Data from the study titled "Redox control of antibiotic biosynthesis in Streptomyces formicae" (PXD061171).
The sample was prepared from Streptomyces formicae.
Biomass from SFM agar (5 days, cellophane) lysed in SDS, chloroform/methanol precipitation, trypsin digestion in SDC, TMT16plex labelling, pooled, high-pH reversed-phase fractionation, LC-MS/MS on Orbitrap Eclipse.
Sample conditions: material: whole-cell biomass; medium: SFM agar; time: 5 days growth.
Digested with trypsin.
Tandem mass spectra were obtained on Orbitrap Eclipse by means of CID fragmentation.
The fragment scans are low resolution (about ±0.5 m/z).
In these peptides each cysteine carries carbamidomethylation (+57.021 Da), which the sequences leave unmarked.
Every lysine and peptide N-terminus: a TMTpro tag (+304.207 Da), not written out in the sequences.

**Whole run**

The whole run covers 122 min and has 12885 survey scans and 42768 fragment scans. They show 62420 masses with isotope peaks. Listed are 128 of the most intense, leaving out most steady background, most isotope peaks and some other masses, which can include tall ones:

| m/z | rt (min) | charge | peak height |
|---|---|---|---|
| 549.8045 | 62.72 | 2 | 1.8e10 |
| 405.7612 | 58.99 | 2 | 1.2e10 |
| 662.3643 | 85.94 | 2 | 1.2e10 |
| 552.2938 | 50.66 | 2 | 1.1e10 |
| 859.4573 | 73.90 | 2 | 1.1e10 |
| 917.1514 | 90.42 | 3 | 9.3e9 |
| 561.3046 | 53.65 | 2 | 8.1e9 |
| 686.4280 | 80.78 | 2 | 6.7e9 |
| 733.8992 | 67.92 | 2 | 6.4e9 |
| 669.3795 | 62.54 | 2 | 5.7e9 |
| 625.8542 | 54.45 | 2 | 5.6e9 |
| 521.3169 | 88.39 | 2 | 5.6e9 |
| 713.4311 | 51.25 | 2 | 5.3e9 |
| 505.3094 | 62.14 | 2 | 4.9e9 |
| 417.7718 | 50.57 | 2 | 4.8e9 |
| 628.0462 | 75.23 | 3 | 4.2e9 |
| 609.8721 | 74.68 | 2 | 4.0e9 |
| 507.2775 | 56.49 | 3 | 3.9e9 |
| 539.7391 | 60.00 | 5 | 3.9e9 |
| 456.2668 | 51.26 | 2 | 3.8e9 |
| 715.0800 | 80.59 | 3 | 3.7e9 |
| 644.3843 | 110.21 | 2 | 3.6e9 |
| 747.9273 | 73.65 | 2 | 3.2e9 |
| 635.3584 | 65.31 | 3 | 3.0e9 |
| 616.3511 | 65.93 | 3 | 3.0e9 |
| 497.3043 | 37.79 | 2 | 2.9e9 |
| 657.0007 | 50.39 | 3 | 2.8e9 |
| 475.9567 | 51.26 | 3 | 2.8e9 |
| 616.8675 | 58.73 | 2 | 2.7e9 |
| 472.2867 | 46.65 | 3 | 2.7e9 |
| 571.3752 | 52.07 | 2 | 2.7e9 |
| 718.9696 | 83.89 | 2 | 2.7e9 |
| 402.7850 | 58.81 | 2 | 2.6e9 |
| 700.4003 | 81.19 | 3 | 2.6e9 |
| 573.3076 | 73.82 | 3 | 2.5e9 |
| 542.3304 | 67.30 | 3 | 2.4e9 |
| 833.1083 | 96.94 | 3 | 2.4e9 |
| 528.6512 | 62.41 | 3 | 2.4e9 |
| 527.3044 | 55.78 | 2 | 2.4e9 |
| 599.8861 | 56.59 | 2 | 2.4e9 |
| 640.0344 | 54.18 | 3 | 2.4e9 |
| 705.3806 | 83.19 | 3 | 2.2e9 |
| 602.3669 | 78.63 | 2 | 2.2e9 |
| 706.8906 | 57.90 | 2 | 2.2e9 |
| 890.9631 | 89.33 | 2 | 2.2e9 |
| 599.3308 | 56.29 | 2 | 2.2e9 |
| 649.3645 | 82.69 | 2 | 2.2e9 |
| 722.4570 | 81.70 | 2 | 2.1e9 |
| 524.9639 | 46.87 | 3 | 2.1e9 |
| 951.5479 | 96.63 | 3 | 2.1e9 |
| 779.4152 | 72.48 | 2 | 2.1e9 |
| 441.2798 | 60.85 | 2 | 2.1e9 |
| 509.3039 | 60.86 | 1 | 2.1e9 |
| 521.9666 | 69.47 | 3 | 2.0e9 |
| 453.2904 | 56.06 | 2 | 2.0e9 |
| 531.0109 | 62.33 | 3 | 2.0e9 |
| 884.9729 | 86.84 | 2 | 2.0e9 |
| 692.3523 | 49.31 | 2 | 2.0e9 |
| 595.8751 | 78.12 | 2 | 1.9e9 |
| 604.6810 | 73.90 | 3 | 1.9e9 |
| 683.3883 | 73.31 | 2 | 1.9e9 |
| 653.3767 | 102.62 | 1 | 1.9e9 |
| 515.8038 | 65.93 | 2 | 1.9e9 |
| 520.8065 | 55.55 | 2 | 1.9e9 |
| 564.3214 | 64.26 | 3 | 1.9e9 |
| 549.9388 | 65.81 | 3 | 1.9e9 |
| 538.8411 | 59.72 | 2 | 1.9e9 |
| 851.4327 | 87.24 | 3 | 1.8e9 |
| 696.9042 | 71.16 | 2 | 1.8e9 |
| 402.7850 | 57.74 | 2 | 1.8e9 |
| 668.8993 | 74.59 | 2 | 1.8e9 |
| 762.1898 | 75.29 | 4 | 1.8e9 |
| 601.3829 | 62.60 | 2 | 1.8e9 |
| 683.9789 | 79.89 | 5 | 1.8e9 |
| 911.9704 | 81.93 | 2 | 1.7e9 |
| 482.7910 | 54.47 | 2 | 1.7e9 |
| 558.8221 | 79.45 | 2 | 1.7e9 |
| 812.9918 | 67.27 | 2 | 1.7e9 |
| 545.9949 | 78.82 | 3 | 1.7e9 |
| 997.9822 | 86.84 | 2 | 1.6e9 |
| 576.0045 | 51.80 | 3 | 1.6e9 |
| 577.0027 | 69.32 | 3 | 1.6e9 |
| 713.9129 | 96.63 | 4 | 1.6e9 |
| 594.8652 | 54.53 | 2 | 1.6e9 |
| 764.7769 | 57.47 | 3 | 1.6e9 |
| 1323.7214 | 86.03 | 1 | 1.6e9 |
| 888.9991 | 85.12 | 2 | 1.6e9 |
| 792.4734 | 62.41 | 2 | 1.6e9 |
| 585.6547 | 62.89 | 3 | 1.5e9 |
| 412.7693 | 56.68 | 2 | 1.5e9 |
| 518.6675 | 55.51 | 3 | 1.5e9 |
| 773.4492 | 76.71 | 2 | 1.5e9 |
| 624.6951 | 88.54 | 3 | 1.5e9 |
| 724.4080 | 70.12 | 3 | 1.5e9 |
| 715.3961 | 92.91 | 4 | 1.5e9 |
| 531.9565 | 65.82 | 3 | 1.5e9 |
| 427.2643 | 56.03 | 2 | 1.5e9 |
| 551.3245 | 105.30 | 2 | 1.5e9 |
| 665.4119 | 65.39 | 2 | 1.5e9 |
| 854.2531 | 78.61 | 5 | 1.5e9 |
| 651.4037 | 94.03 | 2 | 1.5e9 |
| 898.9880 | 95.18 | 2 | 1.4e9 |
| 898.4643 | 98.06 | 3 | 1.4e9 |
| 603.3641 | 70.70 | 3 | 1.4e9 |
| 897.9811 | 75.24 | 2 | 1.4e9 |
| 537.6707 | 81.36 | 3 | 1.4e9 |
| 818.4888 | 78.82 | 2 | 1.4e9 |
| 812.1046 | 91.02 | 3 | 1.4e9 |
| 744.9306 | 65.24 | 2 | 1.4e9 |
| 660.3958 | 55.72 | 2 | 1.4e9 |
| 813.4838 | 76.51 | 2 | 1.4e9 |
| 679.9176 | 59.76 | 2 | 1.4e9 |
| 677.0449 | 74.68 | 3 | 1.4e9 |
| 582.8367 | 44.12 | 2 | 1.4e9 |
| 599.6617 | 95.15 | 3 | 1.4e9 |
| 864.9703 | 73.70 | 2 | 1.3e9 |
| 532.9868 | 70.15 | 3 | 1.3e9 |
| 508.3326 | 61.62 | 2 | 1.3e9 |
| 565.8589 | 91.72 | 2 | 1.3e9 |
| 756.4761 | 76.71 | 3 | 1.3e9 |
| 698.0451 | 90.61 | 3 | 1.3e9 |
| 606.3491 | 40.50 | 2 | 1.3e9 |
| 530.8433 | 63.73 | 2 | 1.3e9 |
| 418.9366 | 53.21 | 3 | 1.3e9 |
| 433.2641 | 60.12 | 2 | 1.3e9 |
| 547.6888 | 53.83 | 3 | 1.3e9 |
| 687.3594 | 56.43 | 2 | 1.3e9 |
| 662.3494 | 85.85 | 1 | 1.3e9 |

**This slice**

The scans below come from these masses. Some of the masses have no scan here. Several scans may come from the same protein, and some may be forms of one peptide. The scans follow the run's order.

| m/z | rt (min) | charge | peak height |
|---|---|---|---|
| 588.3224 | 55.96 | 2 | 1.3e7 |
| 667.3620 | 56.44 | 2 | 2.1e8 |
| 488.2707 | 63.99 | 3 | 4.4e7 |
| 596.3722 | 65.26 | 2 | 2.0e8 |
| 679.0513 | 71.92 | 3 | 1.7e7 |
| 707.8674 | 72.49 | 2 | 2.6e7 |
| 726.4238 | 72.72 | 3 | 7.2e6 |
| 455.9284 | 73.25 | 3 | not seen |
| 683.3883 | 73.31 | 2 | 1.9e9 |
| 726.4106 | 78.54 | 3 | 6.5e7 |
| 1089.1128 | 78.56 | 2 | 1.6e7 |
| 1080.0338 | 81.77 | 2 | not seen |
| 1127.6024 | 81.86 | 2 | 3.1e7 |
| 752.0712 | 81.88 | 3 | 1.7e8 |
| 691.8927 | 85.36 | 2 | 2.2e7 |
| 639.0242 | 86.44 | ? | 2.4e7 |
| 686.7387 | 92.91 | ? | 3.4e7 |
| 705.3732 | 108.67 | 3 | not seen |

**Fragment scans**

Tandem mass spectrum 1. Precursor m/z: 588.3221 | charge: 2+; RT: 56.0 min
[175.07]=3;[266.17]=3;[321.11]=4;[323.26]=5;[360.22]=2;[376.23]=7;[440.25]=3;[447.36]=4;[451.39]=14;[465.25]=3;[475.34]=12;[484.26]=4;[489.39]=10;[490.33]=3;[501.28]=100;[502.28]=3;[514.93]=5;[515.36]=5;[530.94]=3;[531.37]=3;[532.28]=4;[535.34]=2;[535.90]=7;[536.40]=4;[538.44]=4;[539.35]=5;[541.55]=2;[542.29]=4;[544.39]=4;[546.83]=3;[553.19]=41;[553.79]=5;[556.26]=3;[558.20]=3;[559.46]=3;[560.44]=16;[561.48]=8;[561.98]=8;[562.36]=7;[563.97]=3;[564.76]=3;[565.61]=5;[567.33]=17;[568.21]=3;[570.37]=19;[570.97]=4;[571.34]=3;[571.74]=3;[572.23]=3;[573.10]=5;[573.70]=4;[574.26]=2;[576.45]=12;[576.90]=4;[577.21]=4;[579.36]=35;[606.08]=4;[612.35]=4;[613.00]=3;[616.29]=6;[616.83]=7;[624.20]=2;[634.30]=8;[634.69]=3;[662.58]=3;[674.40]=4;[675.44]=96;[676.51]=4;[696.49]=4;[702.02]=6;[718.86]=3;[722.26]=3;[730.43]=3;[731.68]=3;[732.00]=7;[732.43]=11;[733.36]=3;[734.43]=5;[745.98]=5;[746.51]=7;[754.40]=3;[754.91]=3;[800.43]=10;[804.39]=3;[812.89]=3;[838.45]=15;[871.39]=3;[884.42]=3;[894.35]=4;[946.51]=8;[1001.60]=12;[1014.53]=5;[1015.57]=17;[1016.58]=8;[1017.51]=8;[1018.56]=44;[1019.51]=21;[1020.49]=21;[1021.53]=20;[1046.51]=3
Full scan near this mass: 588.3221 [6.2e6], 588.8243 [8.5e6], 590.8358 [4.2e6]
Ranking:
- AAIDYYR, confident, 98%
Source protein: Putative aminotransferase (KY5_6710c, A0A291QJI4)
Peak labels:
* 175.07 = y1
* 501.28 = y3
* 616.29 = y4
* 800.43 = y6
* 376.23 = b1
* 447.36 = b2
* 560.44 = b3
* 675.44 = b4
* 838.45 = b5
* 1001.60 = b6
* 484.26 = y3-NH3
* 579.36 = prec-H2O 2+
* 502.28 = y3 isotope
* 676.51 = b4 isotope

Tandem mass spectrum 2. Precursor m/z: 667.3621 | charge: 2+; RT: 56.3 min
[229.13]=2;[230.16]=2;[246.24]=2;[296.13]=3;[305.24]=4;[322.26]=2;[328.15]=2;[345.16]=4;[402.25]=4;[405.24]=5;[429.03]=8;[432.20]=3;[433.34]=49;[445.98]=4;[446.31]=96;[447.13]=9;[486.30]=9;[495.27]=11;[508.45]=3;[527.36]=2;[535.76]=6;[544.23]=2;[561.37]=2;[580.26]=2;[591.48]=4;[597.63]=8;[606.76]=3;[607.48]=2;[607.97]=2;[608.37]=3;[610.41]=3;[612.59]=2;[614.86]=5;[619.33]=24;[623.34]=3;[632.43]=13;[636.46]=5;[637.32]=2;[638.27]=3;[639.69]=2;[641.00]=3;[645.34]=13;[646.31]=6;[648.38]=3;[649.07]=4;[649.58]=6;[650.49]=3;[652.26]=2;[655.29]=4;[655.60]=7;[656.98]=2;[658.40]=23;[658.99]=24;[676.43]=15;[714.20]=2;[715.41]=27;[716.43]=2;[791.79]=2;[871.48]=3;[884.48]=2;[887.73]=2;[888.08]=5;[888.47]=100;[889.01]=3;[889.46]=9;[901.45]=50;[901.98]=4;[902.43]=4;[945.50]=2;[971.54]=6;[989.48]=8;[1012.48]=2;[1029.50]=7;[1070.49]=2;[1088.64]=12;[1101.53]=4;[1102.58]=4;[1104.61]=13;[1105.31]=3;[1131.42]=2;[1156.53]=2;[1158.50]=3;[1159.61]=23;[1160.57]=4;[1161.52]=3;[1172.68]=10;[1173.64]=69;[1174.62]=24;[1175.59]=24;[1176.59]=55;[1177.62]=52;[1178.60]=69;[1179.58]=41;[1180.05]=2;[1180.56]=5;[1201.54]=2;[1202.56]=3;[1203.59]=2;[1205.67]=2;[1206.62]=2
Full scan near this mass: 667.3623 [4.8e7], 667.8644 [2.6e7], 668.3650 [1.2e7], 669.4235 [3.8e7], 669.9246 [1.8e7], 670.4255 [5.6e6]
Ranking:
- QWGPDTVAR, confident, 99%
Source protein: Arginase (KY5_6832, A0A291QJ67)
Peak labels:
* 246.24 = y2
* 345.16 = y3
* 446.31 = y4
* 561.37 = y5
* 715.41 = y7
* 901.45 = y8
* 433.34 = b1
* 619.33 = b2
* 676.43 = b3
* 888.47 = b5
* 989.48 = b6
* 1088.64 = b7
* 1159.61 = b8
* 229.13 = y2-NH3
* 884.48 = y8-NH3
* 871.48 = b5-NH3
* 971.54 = b6-H2O
* 405.24 = a1
* 591.48 = a2
* 648.38 = a3
* 658.40 = y6 or b3-H2O
* 447.13 = y4 isotope
* 716.43 = y7 isotope
* 1160.57 = b8 isotope

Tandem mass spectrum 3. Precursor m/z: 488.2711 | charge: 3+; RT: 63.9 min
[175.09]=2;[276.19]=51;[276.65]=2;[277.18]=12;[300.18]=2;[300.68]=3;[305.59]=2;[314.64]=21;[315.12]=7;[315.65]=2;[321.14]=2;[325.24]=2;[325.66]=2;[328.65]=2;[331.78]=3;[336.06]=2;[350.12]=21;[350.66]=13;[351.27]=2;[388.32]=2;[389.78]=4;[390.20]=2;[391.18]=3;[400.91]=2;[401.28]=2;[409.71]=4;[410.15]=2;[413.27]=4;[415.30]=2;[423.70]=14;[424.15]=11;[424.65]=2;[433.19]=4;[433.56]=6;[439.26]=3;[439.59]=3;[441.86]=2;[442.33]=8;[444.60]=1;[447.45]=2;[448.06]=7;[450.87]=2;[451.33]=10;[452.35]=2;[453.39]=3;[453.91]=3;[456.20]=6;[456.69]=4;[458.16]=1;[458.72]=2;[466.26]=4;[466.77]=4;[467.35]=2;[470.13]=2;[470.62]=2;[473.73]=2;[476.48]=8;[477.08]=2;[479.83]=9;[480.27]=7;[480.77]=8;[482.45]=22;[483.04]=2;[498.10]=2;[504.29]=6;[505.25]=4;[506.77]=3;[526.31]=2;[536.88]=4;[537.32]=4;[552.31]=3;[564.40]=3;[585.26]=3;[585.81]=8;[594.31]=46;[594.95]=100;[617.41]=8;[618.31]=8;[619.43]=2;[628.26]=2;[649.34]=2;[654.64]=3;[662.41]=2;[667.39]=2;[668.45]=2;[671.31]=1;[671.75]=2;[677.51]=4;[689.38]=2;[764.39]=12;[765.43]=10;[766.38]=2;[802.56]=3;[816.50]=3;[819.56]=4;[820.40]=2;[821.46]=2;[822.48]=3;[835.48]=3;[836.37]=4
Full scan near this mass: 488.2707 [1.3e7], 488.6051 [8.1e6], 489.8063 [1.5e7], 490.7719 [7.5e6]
Ranking:
- ADHAFLLDTR, confident, 98%
Source protein: D-alanyl-D-alanine carboxypeptidase (KY5_7512, A0A291QL29)
Peak labels:
* 276.19 = y2
* 391.18 = y3
* 504.29 = y4
* 617.41 = y5
* 764.39 = y6
* 835.48 = y7
* 628.26 = b3
* 314.64 = b3 2+
* 350.12 = b4 2+
* 423.70 = b5 2+
* 594.31 = b8 2+
* 482.45 = prec-H2O 3+

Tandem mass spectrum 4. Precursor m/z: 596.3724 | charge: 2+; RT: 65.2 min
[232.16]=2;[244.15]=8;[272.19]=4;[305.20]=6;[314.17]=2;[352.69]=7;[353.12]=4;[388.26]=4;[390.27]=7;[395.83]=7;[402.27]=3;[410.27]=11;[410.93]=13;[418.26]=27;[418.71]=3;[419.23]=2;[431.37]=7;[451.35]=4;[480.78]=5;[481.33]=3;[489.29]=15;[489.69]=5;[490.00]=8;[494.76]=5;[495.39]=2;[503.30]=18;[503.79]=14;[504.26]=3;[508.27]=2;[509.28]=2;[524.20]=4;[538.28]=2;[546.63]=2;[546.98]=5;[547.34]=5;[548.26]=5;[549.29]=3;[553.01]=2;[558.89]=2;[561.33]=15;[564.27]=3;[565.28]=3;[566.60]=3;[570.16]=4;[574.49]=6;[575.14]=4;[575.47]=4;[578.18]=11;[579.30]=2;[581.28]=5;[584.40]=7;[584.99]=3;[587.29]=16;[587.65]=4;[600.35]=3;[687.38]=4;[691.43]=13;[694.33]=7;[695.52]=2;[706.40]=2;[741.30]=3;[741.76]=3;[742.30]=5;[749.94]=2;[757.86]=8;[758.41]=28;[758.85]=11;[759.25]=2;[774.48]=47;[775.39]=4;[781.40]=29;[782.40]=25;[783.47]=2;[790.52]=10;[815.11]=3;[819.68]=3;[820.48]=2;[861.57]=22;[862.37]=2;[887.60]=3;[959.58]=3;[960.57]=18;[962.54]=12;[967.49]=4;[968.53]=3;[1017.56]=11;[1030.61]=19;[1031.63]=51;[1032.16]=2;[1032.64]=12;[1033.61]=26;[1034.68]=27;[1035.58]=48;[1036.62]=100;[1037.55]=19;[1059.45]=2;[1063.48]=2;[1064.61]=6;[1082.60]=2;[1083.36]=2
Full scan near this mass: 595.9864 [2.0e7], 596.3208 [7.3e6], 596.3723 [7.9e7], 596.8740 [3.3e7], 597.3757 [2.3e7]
Ranking:
- ISSVVAVGR, confident, 99%
Source protein: Phytase-like domain-containing protein (KY5_0552, A0A291Q1F8)
Peak labels:
* 232.16 = y2
* 402.27 = y4
* 600.35 = y6
* 687.38 = y7
* 774.48 = y8
* 418.26 = b1
* 691.43 = b4
* 790.52 = b5
* 861.57 = b6
* 960.57 = b7
* 1017.56 = b8
* 314.17 = y3-NH3
* 390.27 = a1
* 564.27 = a3
* 587.29 = prec-H2O 2+
* 775.39 = y8 isotope

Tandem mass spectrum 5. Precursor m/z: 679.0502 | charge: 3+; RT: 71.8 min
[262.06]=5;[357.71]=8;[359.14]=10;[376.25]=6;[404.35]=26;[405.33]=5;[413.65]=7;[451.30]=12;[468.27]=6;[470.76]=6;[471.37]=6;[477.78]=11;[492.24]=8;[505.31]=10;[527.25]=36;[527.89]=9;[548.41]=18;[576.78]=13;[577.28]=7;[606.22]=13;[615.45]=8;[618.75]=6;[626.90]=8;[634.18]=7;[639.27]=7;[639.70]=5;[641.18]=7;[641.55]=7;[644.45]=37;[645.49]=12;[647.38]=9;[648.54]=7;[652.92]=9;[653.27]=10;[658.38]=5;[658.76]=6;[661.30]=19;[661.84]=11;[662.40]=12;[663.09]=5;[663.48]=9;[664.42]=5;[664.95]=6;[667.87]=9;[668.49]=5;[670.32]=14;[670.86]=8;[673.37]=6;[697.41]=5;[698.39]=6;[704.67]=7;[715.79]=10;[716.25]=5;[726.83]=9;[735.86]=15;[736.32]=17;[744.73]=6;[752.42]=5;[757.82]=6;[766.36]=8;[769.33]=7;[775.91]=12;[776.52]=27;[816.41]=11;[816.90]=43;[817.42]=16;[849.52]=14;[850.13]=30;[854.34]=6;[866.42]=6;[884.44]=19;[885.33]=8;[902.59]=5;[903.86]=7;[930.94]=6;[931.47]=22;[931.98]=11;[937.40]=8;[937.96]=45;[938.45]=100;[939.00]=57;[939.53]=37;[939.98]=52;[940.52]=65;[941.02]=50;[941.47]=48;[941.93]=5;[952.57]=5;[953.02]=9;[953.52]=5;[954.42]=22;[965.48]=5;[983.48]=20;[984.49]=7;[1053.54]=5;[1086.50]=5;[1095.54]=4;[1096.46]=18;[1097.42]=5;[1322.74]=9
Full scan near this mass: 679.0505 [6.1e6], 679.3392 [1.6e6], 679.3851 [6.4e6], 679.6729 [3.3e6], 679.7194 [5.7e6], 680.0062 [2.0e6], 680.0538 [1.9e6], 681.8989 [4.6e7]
Ranking:
- VPGRPELQNVGVFYR, confident, 99%
Source protein: MutT-like domain protein (KY5_0143c, A0A291Q0F8)
Peak labels:
* 641.55 = y5
* 492.24 = y8 2+
* 1095.54 = y9
* 548.41 = y9 2+
* 661.30 = y11 2+
* 816.90 = y14 2+
* 404.35 = b1
* 940.52 = b6
* 1053.54 = b7
* 527.25 = b7 2+
* 726.83 = b11 2+
* 775.91 = b12 2+
* 849.52 = b13 2+
* 931.47 = b14 2+
* 468.27 = y3-NH3
* 376.25 = a1
* 405.33 = b1 isotope

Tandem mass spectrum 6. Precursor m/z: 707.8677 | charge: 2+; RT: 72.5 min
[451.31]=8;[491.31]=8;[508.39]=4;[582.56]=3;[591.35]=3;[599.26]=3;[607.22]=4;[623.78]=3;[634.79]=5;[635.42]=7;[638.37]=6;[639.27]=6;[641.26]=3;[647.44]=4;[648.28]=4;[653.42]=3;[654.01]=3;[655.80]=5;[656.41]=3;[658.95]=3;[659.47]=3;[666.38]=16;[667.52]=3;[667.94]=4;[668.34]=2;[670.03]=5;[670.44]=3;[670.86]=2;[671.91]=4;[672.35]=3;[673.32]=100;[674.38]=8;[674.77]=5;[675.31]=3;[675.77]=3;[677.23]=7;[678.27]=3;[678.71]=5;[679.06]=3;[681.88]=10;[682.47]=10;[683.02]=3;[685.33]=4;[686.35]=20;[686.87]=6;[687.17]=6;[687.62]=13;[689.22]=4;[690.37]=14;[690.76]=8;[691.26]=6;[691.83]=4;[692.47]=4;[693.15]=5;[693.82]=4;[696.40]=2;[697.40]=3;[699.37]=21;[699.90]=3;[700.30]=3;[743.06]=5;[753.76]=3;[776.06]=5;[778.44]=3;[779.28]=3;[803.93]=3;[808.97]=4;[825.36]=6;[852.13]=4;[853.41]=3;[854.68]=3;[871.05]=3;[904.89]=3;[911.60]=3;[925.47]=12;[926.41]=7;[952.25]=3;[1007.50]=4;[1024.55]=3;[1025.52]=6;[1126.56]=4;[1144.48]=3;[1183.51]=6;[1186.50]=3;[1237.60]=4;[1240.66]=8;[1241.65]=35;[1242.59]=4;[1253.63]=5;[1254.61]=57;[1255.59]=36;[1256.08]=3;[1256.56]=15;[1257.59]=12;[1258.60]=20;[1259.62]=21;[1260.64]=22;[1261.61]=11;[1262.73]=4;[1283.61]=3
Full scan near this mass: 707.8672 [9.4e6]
Ranking:
- GEFWTVTDR, possible, 50%
Source protein: Phytase-like domain-containing protein (KY5_0552, A0A291Q1F8), if the peptide is right
Peak labels:
* 591.35 = y5
* 491.31 = b2
* 638.37 = b3
* 925.47 = b5
* 1024.55 = b6
* 1240.66 = b8
* 926.41 = b5 isotope

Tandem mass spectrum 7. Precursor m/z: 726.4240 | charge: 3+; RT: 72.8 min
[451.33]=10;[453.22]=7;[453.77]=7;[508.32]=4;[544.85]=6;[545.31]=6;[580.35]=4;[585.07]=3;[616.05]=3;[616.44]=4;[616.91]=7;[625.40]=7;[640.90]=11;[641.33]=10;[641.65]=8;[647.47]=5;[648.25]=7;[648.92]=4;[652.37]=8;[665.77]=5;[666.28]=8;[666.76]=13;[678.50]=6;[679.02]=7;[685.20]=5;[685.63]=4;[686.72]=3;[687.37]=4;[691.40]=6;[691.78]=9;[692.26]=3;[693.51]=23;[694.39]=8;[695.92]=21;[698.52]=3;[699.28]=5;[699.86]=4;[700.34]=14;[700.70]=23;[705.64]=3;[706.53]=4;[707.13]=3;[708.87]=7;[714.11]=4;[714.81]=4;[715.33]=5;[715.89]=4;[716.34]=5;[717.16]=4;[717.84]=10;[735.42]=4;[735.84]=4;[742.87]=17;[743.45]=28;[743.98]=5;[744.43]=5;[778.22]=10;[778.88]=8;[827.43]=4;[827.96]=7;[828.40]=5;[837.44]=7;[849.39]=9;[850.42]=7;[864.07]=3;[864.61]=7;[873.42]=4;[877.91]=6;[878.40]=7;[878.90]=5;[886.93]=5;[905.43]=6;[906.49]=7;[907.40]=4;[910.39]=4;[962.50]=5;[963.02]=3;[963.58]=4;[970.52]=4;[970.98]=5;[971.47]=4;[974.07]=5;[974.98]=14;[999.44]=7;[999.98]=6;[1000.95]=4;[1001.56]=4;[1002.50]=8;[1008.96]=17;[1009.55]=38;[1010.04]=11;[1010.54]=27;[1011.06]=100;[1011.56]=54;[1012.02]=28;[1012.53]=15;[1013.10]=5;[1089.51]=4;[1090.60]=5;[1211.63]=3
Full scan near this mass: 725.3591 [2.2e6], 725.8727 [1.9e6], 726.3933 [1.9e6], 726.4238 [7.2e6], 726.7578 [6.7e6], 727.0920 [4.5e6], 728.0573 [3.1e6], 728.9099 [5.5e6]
Ranking:
- TVWLAGRPSPDLEK, probable, 90%
Source protein: Sorbitol-6-phosphate 2-dehydrogenase (KY5_4943c, A0A291QE23)
Peak labels:
* 451.33 = y1
* 580.35 = y2
* 693.51 = y3
* 691.40 = b3
* 742.87 = b11 2+
* 694.39 = y3 isotope

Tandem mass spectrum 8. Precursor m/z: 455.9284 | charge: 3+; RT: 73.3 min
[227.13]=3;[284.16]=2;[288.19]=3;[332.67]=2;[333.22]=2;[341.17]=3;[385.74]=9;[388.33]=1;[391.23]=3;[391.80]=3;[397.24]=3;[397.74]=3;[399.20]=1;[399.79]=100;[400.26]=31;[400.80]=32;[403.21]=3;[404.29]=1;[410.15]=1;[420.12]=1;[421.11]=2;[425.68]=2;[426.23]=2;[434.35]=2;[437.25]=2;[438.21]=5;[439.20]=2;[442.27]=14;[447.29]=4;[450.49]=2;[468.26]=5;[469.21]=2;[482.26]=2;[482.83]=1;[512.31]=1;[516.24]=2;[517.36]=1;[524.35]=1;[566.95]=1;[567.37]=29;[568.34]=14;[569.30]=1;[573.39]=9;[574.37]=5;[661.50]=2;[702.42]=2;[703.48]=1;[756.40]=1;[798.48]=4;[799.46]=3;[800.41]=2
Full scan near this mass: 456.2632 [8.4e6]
Ranking:
- YVPEGLDLR, confident, 99%
Source protein: Phytase-like domain-containing protein (KY5_0552, A0A291Q1F8)
Peak labels:
* 288.19 = y2
* 403.21 = y3
* 573.39 = y5
* 400.26 = y7 2+
* 468.26 = b1
* 567.37 = b2
* 397.24 = b4 2+
* 425.68 = b5 2+
* 391.23 = y7-H2O 2+
* 404.29 = y3 isotope
* 469.21 = b1 isotope
* 568.34 = b2 isotope

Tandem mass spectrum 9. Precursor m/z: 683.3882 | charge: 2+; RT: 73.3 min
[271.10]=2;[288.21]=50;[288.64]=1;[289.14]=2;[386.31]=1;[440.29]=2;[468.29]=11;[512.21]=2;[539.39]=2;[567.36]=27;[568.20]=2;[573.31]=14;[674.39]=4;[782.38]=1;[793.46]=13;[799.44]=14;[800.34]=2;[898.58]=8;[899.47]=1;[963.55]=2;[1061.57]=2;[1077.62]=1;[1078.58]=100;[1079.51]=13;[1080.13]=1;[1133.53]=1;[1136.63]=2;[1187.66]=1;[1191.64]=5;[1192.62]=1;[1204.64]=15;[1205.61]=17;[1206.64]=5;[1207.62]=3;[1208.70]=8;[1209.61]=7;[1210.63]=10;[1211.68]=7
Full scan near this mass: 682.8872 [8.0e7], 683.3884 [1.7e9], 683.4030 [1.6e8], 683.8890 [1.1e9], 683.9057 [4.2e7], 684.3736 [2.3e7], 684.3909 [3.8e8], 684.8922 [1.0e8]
The same neutral mass as scan 8, in a different charge state and at about the same time. Shared peaks include that scan's b1, b2, y2 and y5.
Ranking:
- YVPEGLDLR, confident, 99%
Source protein: Phytase-like domain-containing protein (KY5_0552, A0A291Q1F8)
Peak labels:
* 288.21 = y2
* 573.31 = y5
* 799.44 = y7
* 898.58 = y8
* 468.29 = b1
* 567.36 = b2
* 793.46 = b4
* 963.55 = b6
* 1078.58 = b7
* 1191.64 = b8
* 271.10 = y2-NH3
* 1061.57 = b7-NH3
* 440.29 = a1
* 539.39 = a2
* 674.39 = prec-H2O 2+
* 568.20 = b2 isotope
* 800.34 = y7 isotope
* 899.47 = y8 isotope
* 1079.51 = b7 isotope
* 1192.62 = b8 isotope

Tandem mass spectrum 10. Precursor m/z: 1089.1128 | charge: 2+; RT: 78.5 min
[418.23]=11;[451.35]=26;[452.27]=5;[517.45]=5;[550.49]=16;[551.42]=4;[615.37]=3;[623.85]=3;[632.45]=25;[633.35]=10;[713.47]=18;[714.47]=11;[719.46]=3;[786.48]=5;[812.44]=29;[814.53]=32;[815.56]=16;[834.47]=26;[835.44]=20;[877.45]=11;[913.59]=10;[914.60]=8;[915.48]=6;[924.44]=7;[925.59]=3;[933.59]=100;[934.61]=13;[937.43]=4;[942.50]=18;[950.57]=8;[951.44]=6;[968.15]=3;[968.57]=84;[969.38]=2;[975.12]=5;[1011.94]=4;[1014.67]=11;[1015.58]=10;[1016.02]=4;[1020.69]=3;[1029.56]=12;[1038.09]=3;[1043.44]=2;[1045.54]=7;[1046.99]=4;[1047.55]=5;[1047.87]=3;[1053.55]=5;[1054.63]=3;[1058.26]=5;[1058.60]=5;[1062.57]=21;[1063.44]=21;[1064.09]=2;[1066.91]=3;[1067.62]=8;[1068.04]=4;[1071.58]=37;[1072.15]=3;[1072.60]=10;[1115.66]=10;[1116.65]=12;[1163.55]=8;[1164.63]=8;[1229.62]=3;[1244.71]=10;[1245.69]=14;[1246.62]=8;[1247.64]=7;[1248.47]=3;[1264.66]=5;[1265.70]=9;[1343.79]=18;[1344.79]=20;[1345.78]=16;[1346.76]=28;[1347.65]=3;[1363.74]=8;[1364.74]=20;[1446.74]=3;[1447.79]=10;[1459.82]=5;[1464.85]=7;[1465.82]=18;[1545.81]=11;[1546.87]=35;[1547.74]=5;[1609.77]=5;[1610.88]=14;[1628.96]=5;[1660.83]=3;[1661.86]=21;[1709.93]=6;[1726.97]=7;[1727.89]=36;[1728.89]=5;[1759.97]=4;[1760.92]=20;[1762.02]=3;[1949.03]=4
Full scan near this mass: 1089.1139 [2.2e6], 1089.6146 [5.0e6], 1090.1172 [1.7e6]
Ranking:
- LVDSDVETTVTYVK, confident, 99%
Source protein: Phytase-like domain-containing protein (KY5_0552, A0A291Q1F8)
Peak labels:
* 451.35 = y1
* 550.49 = y2
* 713.47 = y3
* 814.53 = y4
* 913.59 = y5
* 1014.67 = y6
* 1115.66 = y7
* 1244.71 = y8
* 1343.79 = y9
* 1545.81 = y11
* 1660.83 = y12
* 1759.97 = y13
* 418.23 = b1
* 517.45 = b2
* 632.45 = b3
* 719.46 = b4
* 834.47 = b5
* 933.59 = b6
* 1062.57 = b7
* 1163.55 = b8
* 1264.66 = b9
* 1363.74 = b10
* 1464.85 = b11
* 1726.97 = b13
* 615.37 = b3-NH3
* 1446.74 = b11-H2O
* 1609.77 = b12-H2O
* 1709.93 = b13-NH3
* 452.27 = y1 isotope
* 551.42 = y2 isotope
* 633.35 = b3 isotope
* 714.47 = y3 isotope
* 815.56 = y4 isotope
* 934.61 = b6 isotope

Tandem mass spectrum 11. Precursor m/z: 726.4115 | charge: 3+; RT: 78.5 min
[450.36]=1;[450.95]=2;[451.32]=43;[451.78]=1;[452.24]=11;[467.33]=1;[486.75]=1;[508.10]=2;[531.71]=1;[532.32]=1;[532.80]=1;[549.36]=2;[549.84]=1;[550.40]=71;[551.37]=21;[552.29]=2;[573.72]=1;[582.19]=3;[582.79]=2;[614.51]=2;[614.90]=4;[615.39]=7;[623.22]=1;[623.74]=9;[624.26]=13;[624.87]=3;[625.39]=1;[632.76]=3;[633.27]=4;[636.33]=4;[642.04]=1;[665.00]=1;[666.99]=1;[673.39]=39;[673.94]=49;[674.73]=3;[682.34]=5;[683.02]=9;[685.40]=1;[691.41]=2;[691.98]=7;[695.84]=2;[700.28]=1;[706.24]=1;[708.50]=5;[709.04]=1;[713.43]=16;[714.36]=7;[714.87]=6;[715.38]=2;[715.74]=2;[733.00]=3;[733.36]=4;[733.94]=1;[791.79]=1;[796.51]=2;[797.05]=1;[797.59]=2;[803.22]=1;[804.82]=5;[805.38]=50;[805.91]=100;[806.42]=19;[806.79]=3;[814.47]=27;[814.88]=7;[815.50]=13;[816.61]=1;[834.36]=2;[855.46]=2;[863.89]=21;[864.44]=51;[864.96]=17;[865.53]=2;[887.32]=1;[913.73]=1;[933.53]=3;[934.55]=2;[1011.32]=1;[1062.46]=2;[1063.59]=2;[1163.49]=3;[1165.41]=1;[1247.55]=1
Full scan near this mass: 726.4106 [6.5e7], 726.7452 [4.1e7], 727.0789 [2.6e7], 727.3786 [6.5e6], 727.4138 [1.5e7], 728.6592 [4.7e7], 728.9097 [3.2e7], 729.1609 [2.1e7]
Same neutral mass as scan 10, at another charge and at about the same time. Shared peaks include scan 10's b6, b8, y1, y2, y3 and y4.
Ranking:
- LVDSDVETTVTYVK, confident, 99%
Source protein: Phytase-like domain-containing protein (KY5_0552, A0A291Q1F8)
Peak labels:
* 451.32 = y1
* 550.40 = y2
* 713.43 = y3
* 814.47 = y4
* 933.53 = b6
* 1163.49 = b8
* 632.76 = b9 2+
* 682.34 = b10 2+
* 733.00 = b11 2+
* 864.44 = b13 2+
* 549.36 = y7-H2O 2+
* 623.74 = b9-H2O 2+
* 673.39 = b10-H2O 2+
* 805.38 = b12-H2O 2+
* 691.41 = a4
* 551.37 = y2 isotope
* 714.36 = y3 isotope
* 934.55 = b6 isotope

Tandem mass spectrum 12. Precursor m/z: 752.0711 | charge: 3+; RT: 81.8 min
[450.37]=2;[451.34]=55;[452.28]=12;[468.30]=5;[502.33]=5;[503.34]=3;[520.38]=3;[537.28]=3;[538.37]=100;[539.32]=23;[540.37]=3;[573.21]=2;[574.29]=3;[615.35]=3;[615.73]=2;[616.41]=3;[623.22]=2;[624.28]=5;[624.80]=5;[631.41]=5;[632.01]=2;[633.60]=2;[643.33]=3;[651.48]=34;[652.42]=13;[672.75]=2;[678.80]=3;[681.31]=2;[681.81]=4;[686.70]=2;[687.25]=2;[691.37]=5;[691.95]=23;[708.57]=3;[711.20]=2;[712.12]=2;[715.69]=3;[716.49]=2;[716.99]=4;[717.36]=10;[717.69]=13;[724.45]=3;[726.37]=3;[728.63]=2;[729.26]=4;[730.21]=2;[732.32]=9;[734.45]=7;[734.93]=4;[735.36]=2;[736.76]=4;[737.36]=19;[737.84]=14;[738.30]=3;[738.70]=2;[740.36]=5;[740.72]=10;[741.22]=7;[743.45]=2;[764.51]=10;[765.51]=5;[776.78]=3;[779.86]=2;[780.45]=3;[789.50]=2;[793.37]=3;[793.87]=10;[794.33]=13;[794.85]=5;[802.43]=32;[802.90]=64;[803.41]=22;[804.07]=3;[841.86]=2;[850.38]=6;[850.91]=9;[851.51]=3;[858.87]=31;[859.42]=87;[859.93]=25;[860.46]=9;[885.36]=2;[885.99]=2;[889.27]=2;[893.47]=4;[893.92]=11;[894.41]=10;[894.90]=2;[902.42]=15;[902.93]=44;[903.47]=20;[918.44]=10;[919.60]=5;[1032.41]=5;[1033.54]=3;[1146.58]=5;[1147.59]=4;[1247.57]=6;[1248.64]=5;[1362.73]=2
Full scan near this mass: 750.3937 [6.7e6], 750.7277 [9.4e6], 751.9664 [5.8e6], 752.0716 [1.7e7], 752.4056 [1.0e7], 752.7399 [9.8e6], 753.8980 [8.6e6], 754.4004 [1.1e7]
Ranking:
- YYTWNNTNELLSK, confident, 99%
Source protein: D-alanyl-D-alanine carboxypeptidase (KY5_7512, A0A291QL29)
Peak labels:
* 451.34 = y1
* 538.37 = y2
* 651.48 = y3
* 764.51 = y4
* 894.41 = y12 2+
* 468.30 = b1
* 631.41 = b2
* 732.32 = b3
* 918.44 = b4
* 1032.41 = b5
* 1146.58 = b6
* 1247.57 = b7
* 802.43 = b10 2+
* 859.42 = b11 2+
* 902.93 = b12 2+
* 520.38 = y2-H2O
* 452.28 = y1 isotope
* 539.32 = y2 isotope
* 652.42 = y3 isotope
* 765.51 = y4 isotope
* 919.60 = b4 isotope
* 1033.54 = b5 isotope
* 1147.59 = b6 isotope
* 1248.64 = b7 isotope

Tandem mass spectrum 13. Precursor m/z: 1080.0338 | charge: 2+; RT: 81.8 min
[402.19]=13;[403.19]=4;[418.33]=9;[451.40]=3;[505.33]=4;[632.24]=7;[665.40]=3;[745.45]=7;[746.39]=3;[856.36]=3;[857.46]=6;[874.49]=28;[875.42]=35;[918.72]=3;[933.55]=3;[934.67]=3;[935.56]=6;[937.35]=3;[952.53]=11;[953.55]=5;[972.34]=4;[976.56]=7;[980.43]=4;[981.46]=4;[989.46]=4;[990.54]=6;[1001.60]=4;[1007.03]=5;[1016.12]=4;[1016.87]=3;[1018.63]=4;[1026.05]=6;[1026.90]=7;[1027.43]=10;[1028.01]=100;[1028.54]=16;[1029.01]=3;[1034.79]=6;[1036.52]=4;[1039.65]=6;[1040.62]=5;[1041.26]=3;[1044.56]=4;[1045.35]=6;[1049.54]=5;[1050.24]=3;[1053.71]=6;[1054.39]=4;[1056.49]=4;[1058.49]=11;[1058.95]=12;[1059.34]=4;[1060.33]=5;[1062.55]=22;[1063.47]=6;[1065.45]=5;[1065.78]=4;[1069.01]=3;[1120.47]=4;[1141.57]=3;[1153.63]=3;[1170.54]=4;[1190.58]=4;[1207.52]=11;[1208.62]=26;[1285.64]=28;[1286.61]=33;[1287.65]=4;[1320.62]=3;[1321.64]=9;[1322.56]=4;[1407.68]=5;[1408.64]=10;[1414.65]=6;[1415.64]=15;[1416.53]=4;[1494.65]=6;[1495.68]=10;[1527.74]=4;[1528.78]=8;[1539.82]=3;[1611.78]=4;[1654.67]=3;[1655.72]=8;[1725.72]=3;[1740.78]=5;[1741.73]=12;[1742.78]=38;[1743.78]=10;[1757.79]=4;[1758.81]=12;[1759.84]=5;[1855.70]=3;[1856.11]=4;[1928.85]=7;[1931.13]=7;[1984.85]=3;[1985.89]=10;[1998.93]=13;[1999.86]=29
Ranking:
- LSCSSLSMDEITEGIGR, confident, 99%
Source protein: Putative aminotransferase (KY5_6710c, A0A291QJI4)
Peak labels:
* 402.19 = y4
* 632.24 = y6
* 745.45 = y7
* 874.49 = y8
* 989.46 = y9
* 1120.47 = y10
* 1207.52 = y11
* 1320.62 = y12
* 1407.68 = y13
* 1494.65 = y14
* 1654.67 = y15
* 1741.73 = y16
* 418.33 = b1
* 505.33 = b2
* 665.40 = b3
* 952.53 = b6
* 1039.65 = b7
* 1170.54 = b8
* 1285.64 = b9
* 1414.65 = b10
* 1527.74 = b11
* 1757.79 = b13
* 1984.85 = b16
* 857.46 = y8-NH3
* 1190.58 = y11-NH3
* 403.19 = y4 isotope
* 746.39 = y7 isotope
* 953.55 = b6 isotope
* 1040.62 = b7 isotope

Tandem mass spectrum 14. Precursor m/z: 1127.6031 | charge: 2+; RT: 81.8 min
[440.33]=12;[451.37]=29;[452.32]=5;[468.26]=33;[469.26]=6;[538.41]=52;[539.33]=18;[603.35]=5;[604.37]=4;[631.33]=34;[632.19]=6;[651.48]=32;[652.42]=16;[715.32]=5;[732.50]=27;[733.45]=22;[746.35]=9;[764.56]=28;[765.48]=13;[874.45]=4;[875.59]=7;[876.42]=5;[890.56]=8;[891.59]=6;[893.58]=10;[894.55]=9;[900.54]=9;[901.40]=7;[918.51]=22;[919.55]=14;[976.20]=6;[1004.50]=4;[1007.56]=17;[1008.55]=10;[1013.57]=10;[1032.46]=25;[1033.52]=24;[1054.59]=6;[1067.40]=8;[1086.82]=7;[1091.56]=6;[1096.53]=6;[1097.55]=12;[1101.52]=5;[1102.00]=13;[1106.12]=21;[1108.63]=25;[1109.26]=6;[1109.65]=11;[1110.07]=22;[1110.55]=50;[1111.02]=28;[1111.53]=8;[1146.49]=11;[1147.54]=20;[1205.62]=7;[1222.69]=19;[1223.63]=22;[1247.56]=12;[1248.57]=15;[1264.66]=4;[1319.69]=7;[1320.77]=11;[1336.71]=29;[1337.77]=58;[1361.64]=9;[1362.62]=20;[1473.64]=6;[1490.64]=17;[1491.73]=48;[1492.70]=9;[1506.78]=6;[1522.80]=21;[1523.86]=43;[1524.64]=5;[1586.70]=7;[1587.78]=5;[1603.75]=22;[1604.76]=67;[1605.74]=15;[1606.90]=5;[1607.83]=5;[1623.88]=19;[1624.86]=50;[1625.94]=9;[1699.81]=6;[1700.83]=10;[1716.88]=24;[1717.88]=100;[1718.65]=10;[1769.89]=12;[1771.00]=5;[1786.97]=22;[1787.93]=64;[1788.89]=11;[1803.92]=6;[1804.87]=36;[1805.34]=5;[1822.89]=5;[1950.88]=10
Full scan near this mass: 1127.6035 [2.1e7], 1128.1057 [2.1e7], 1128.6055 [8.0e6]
Same neutral mass as scan 12, at another charge and at about the same time. The peaks in common include that scan's b4, b5, b6, b7, y1, y2, y3 and y4.
Ranking:
- YYTWNNTNELLSK, confident, 99%
Source protein: D-alanyl-D-alanine carboxypeptidase (KY5_7512, A0A291QL29)
Peak labels:
* 451.37 = y1
* 538.41 = y2
* 651.48 = y3
* 764.56 = y4
* 893.58 = y5
* 1007.56 = y6
* 1108.63 = y7
* 1222.69 = y8
* 1336.71 = y9
* 1522.80 = y10
* 1623.88 = y11
* 1786.97 = y12
* 468.26 = b1
* 631.33 = b2
* 732.50 = b3
* 918.51 = b4
* 1032.46 = b5
* 1146.49 = b6
* 1247.56 = b7
* 1361.64 = b8
* 1490.64 = b9
* 1603.75 = b10
* 1716.88 = b11
* 1803.92 = b12
* 875.59 = y5-H2O
* 1091.56 = y7-NH3
* 1205.62 = y8-NH3
* 1319.69 = y9-NH3
* 1769.89 = y12-NH3
* 715.32 = b3-NH3
* 900.54 = b4-H2O
* 1473.64 = b9-NH3
* 1586.70 = b10-NH3
* 1699.81 = b11-NH3
* 440.33 = a1
* 603.35 = a2
* 890.56 = a4
* 1004.50 = a5
* 452.32 = y1 isotope
* 469.26 = b1 isotope
* 539.33 = y2 isotope
* 632.19 = b2 isotope
* 652.42 = y3 isotope
* 765.48 = y4 isotope
* 919.55 = b4 isotope
* 1008.55 = y6 isotope
* 1587.78 = b10-NH3 isotope
* 1771.00 = y12-NH3 isotope

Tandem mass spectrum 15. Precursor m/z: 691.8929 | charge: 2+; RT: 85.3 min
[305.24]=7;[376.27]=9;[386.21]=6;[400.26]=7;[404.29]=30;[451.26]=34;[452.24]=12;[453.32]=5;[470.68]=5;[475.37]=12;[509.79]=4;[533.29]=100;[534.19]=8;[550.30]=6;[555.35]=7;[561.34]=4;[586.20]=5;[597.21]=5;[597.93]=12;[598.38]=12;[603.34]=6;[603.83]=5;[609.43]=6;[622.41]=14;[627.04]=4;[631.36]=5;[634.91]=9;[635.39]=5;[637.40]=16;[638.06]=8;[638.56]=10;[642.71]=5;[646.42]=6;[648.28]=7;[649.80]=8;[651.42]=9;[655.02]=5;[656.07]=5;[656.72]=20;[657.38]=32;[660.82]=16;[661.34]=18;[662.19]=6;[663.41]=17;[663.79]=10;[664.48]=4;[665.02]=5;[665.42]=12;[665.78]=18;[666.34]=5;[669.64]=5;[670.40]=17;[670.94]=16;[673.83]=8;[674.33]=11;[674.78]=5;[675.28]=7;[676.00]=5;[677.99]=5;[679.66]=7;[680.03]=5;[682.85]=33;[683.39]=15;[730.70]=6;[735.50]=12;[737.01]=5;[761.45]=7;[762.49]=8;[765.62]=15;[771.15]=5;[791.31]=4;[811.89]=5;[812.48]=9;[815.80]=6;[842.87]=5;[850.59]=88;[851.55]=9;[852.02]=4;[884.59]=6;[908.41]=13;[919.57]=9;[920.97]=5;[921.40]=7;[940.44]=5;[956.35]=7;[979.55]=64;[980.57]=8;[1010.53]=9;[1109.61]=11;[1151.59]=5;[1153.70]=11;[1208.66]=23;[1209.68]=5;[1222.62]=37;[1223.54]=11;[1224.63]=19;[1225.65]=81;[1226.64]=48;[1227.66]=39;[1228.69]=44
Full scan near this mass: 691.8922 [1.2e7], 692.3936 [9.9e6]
Ranking:
- VAFLDCVVR, confident, 99%
Source protein: Pentapeptide repeat family protein (KY5_3699c, A0A291QB60)
Peak labels:
* 533.29 = y4
* 648.28 = y5
* 761.45 = y6
* 908.41 = y7
* 979.55 = y8
* 404.29 = b1
* 475.37 = b2
* 622.41 = b3
* 735.50 = b4
* 850.59 = b5
* 1010.53 = b6
* 1109.61 = b7
* 1208.66 = b8
* 631.36 = y5-NH3
* 376.27 = a1
* 682.85 = prec-H2O 2+
* 534.19 = y4 isotope
* 851.55 = b5 isotope
* 980.57 = y8 isotope
* 1209.68 = b8 isotope

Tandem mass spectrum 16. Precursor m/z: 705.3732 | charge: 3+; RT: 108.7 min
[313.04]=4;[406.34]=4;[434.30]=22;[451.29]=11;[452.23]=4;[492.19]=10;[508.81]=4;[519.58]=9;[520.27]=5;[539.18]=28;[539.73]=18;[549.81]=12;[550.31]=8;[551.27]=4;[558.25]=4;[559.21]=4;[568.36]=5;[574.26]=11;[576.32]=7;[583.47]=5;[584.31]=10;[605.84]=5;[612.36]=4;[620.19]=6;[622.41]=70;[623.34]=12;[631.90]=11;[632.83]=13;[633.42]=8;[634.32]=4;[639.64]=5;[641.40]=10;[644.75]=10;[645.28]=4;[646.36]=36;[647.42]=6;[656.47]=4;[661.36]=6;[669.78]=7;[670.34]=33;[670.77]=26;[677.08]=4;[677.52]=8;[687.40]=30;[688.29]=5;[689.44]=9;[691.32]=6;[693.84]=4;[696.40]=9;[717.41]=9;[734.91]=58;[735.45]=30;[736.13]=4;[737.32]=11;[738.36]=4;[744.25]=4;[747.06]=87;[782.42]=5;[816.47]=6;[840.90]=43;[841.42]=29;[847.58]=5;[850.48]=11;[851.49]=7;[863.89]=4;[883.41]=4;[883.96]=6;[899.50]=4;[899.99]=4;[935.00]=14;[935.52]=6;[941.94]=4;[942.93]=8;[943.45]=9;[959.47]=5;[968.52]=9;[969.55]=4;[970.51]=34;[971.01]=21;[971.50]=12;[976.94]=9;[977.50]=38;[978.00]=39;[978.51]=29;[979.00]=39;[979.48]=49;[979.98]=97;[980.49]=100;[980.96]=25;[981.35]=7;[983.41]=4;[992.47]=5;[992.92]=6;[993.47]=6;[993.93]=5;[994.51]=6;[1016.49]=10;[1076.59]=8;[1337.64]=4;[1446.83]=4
Ranking: unassigned

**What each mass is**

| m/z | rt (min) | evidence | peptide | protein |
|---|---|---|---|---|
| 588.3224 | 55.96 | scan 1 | AAIDYYR | Putative aminotransferase (A0A291QJI4) |
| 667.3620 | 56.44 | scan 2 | QWGPDTVAR | Arginase (A0A291QJ67) |
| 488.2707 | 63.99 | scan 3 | ADHAFLLDTR | D-alanyl-D-alanine carboxypeptidase (A0A291QL29) |
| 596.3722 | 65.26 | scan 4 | ISSVVAVGR | Phytase-like domain-containing protein (A0A291Q1F8) |
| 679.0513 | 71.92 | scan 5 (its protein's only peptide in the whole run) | VPGRPELQNVGVFYR | MutT-like domain protein (A0A291Q0F8) (rests on one peptide) |
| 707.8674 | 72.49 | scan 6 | GEFWTVTDR (only a guess) | Phytase-like domain-containing protein (A0A291Q1F8), if the peptide is right |
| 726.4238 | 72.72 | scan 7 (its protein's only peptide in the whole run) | TVWLAGRPSPDLEK | Sorbitol-6-phosphate 2-dehydrogenase (A0A291QE23) (rests on one peptide) |
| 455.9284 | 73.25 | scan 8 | YVPEGLDLR | Phytase-like domain-containing protein (A0A291Q1F8) |
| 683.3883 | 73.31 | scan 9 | YVPEGLDLR | Phytase-like domain-containing protein (A0A291Q1F8) |
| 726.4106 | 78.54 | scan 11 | LVDSDVETTVTYVK | Phytase-like domain-containing protein (A0A291Q1F8) |
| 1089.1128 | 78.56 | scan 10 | LVDSDVETTVTYVK | Phytase-like domain-containing protein (A0A291Q1F8) |
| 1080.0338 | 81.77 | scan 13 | LSCSSLSMDEITEGIGR | Putative aminotransferase (A0A291QJI4) |
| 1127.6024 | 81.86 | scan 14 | YYTWNNTNELLSK | D-alanyl-D-alanine carboxypeptidase (A0A291QL29) |
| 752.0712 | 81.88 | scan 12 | YYTWNNTNELLSK | D-alanyl-D-alanine carboxypeptidase (A0A291QL29) |
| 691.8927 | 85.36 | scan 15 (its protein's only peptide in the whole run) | VAFLDCVVR | Pentapeptide repeat family protein (A0A291QB60) (rests on one peptide) |
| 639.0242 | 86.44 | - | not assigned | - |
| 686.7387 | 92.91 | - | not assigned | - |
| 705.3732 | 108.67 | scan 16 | not assigned | - |

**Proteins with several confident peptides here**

- Scans 1 and 13: 2 peptides of Putative aminotransferase (KY5_6710c, A0A291QJI4). These scans cover residues 334-340 and 417-433 of its 447 residues.
- Scans 3, 12 and 14: 2 peptides of D-alanyl-D-alanine carboxypeptidase (KY5_7512, A0A291QL29). These scans cover residues 98-107 and 285-297 of its 352 residues.
- Scans 4, 8, 9, 10 and 11: 3 peptides of Phytase-like domain-containing protein (KY5_0552, A0A291Q1F8). These scans cover residues 221-229, 323-331 and 437-450 of its 455 residues. Scan 6 may belong here too.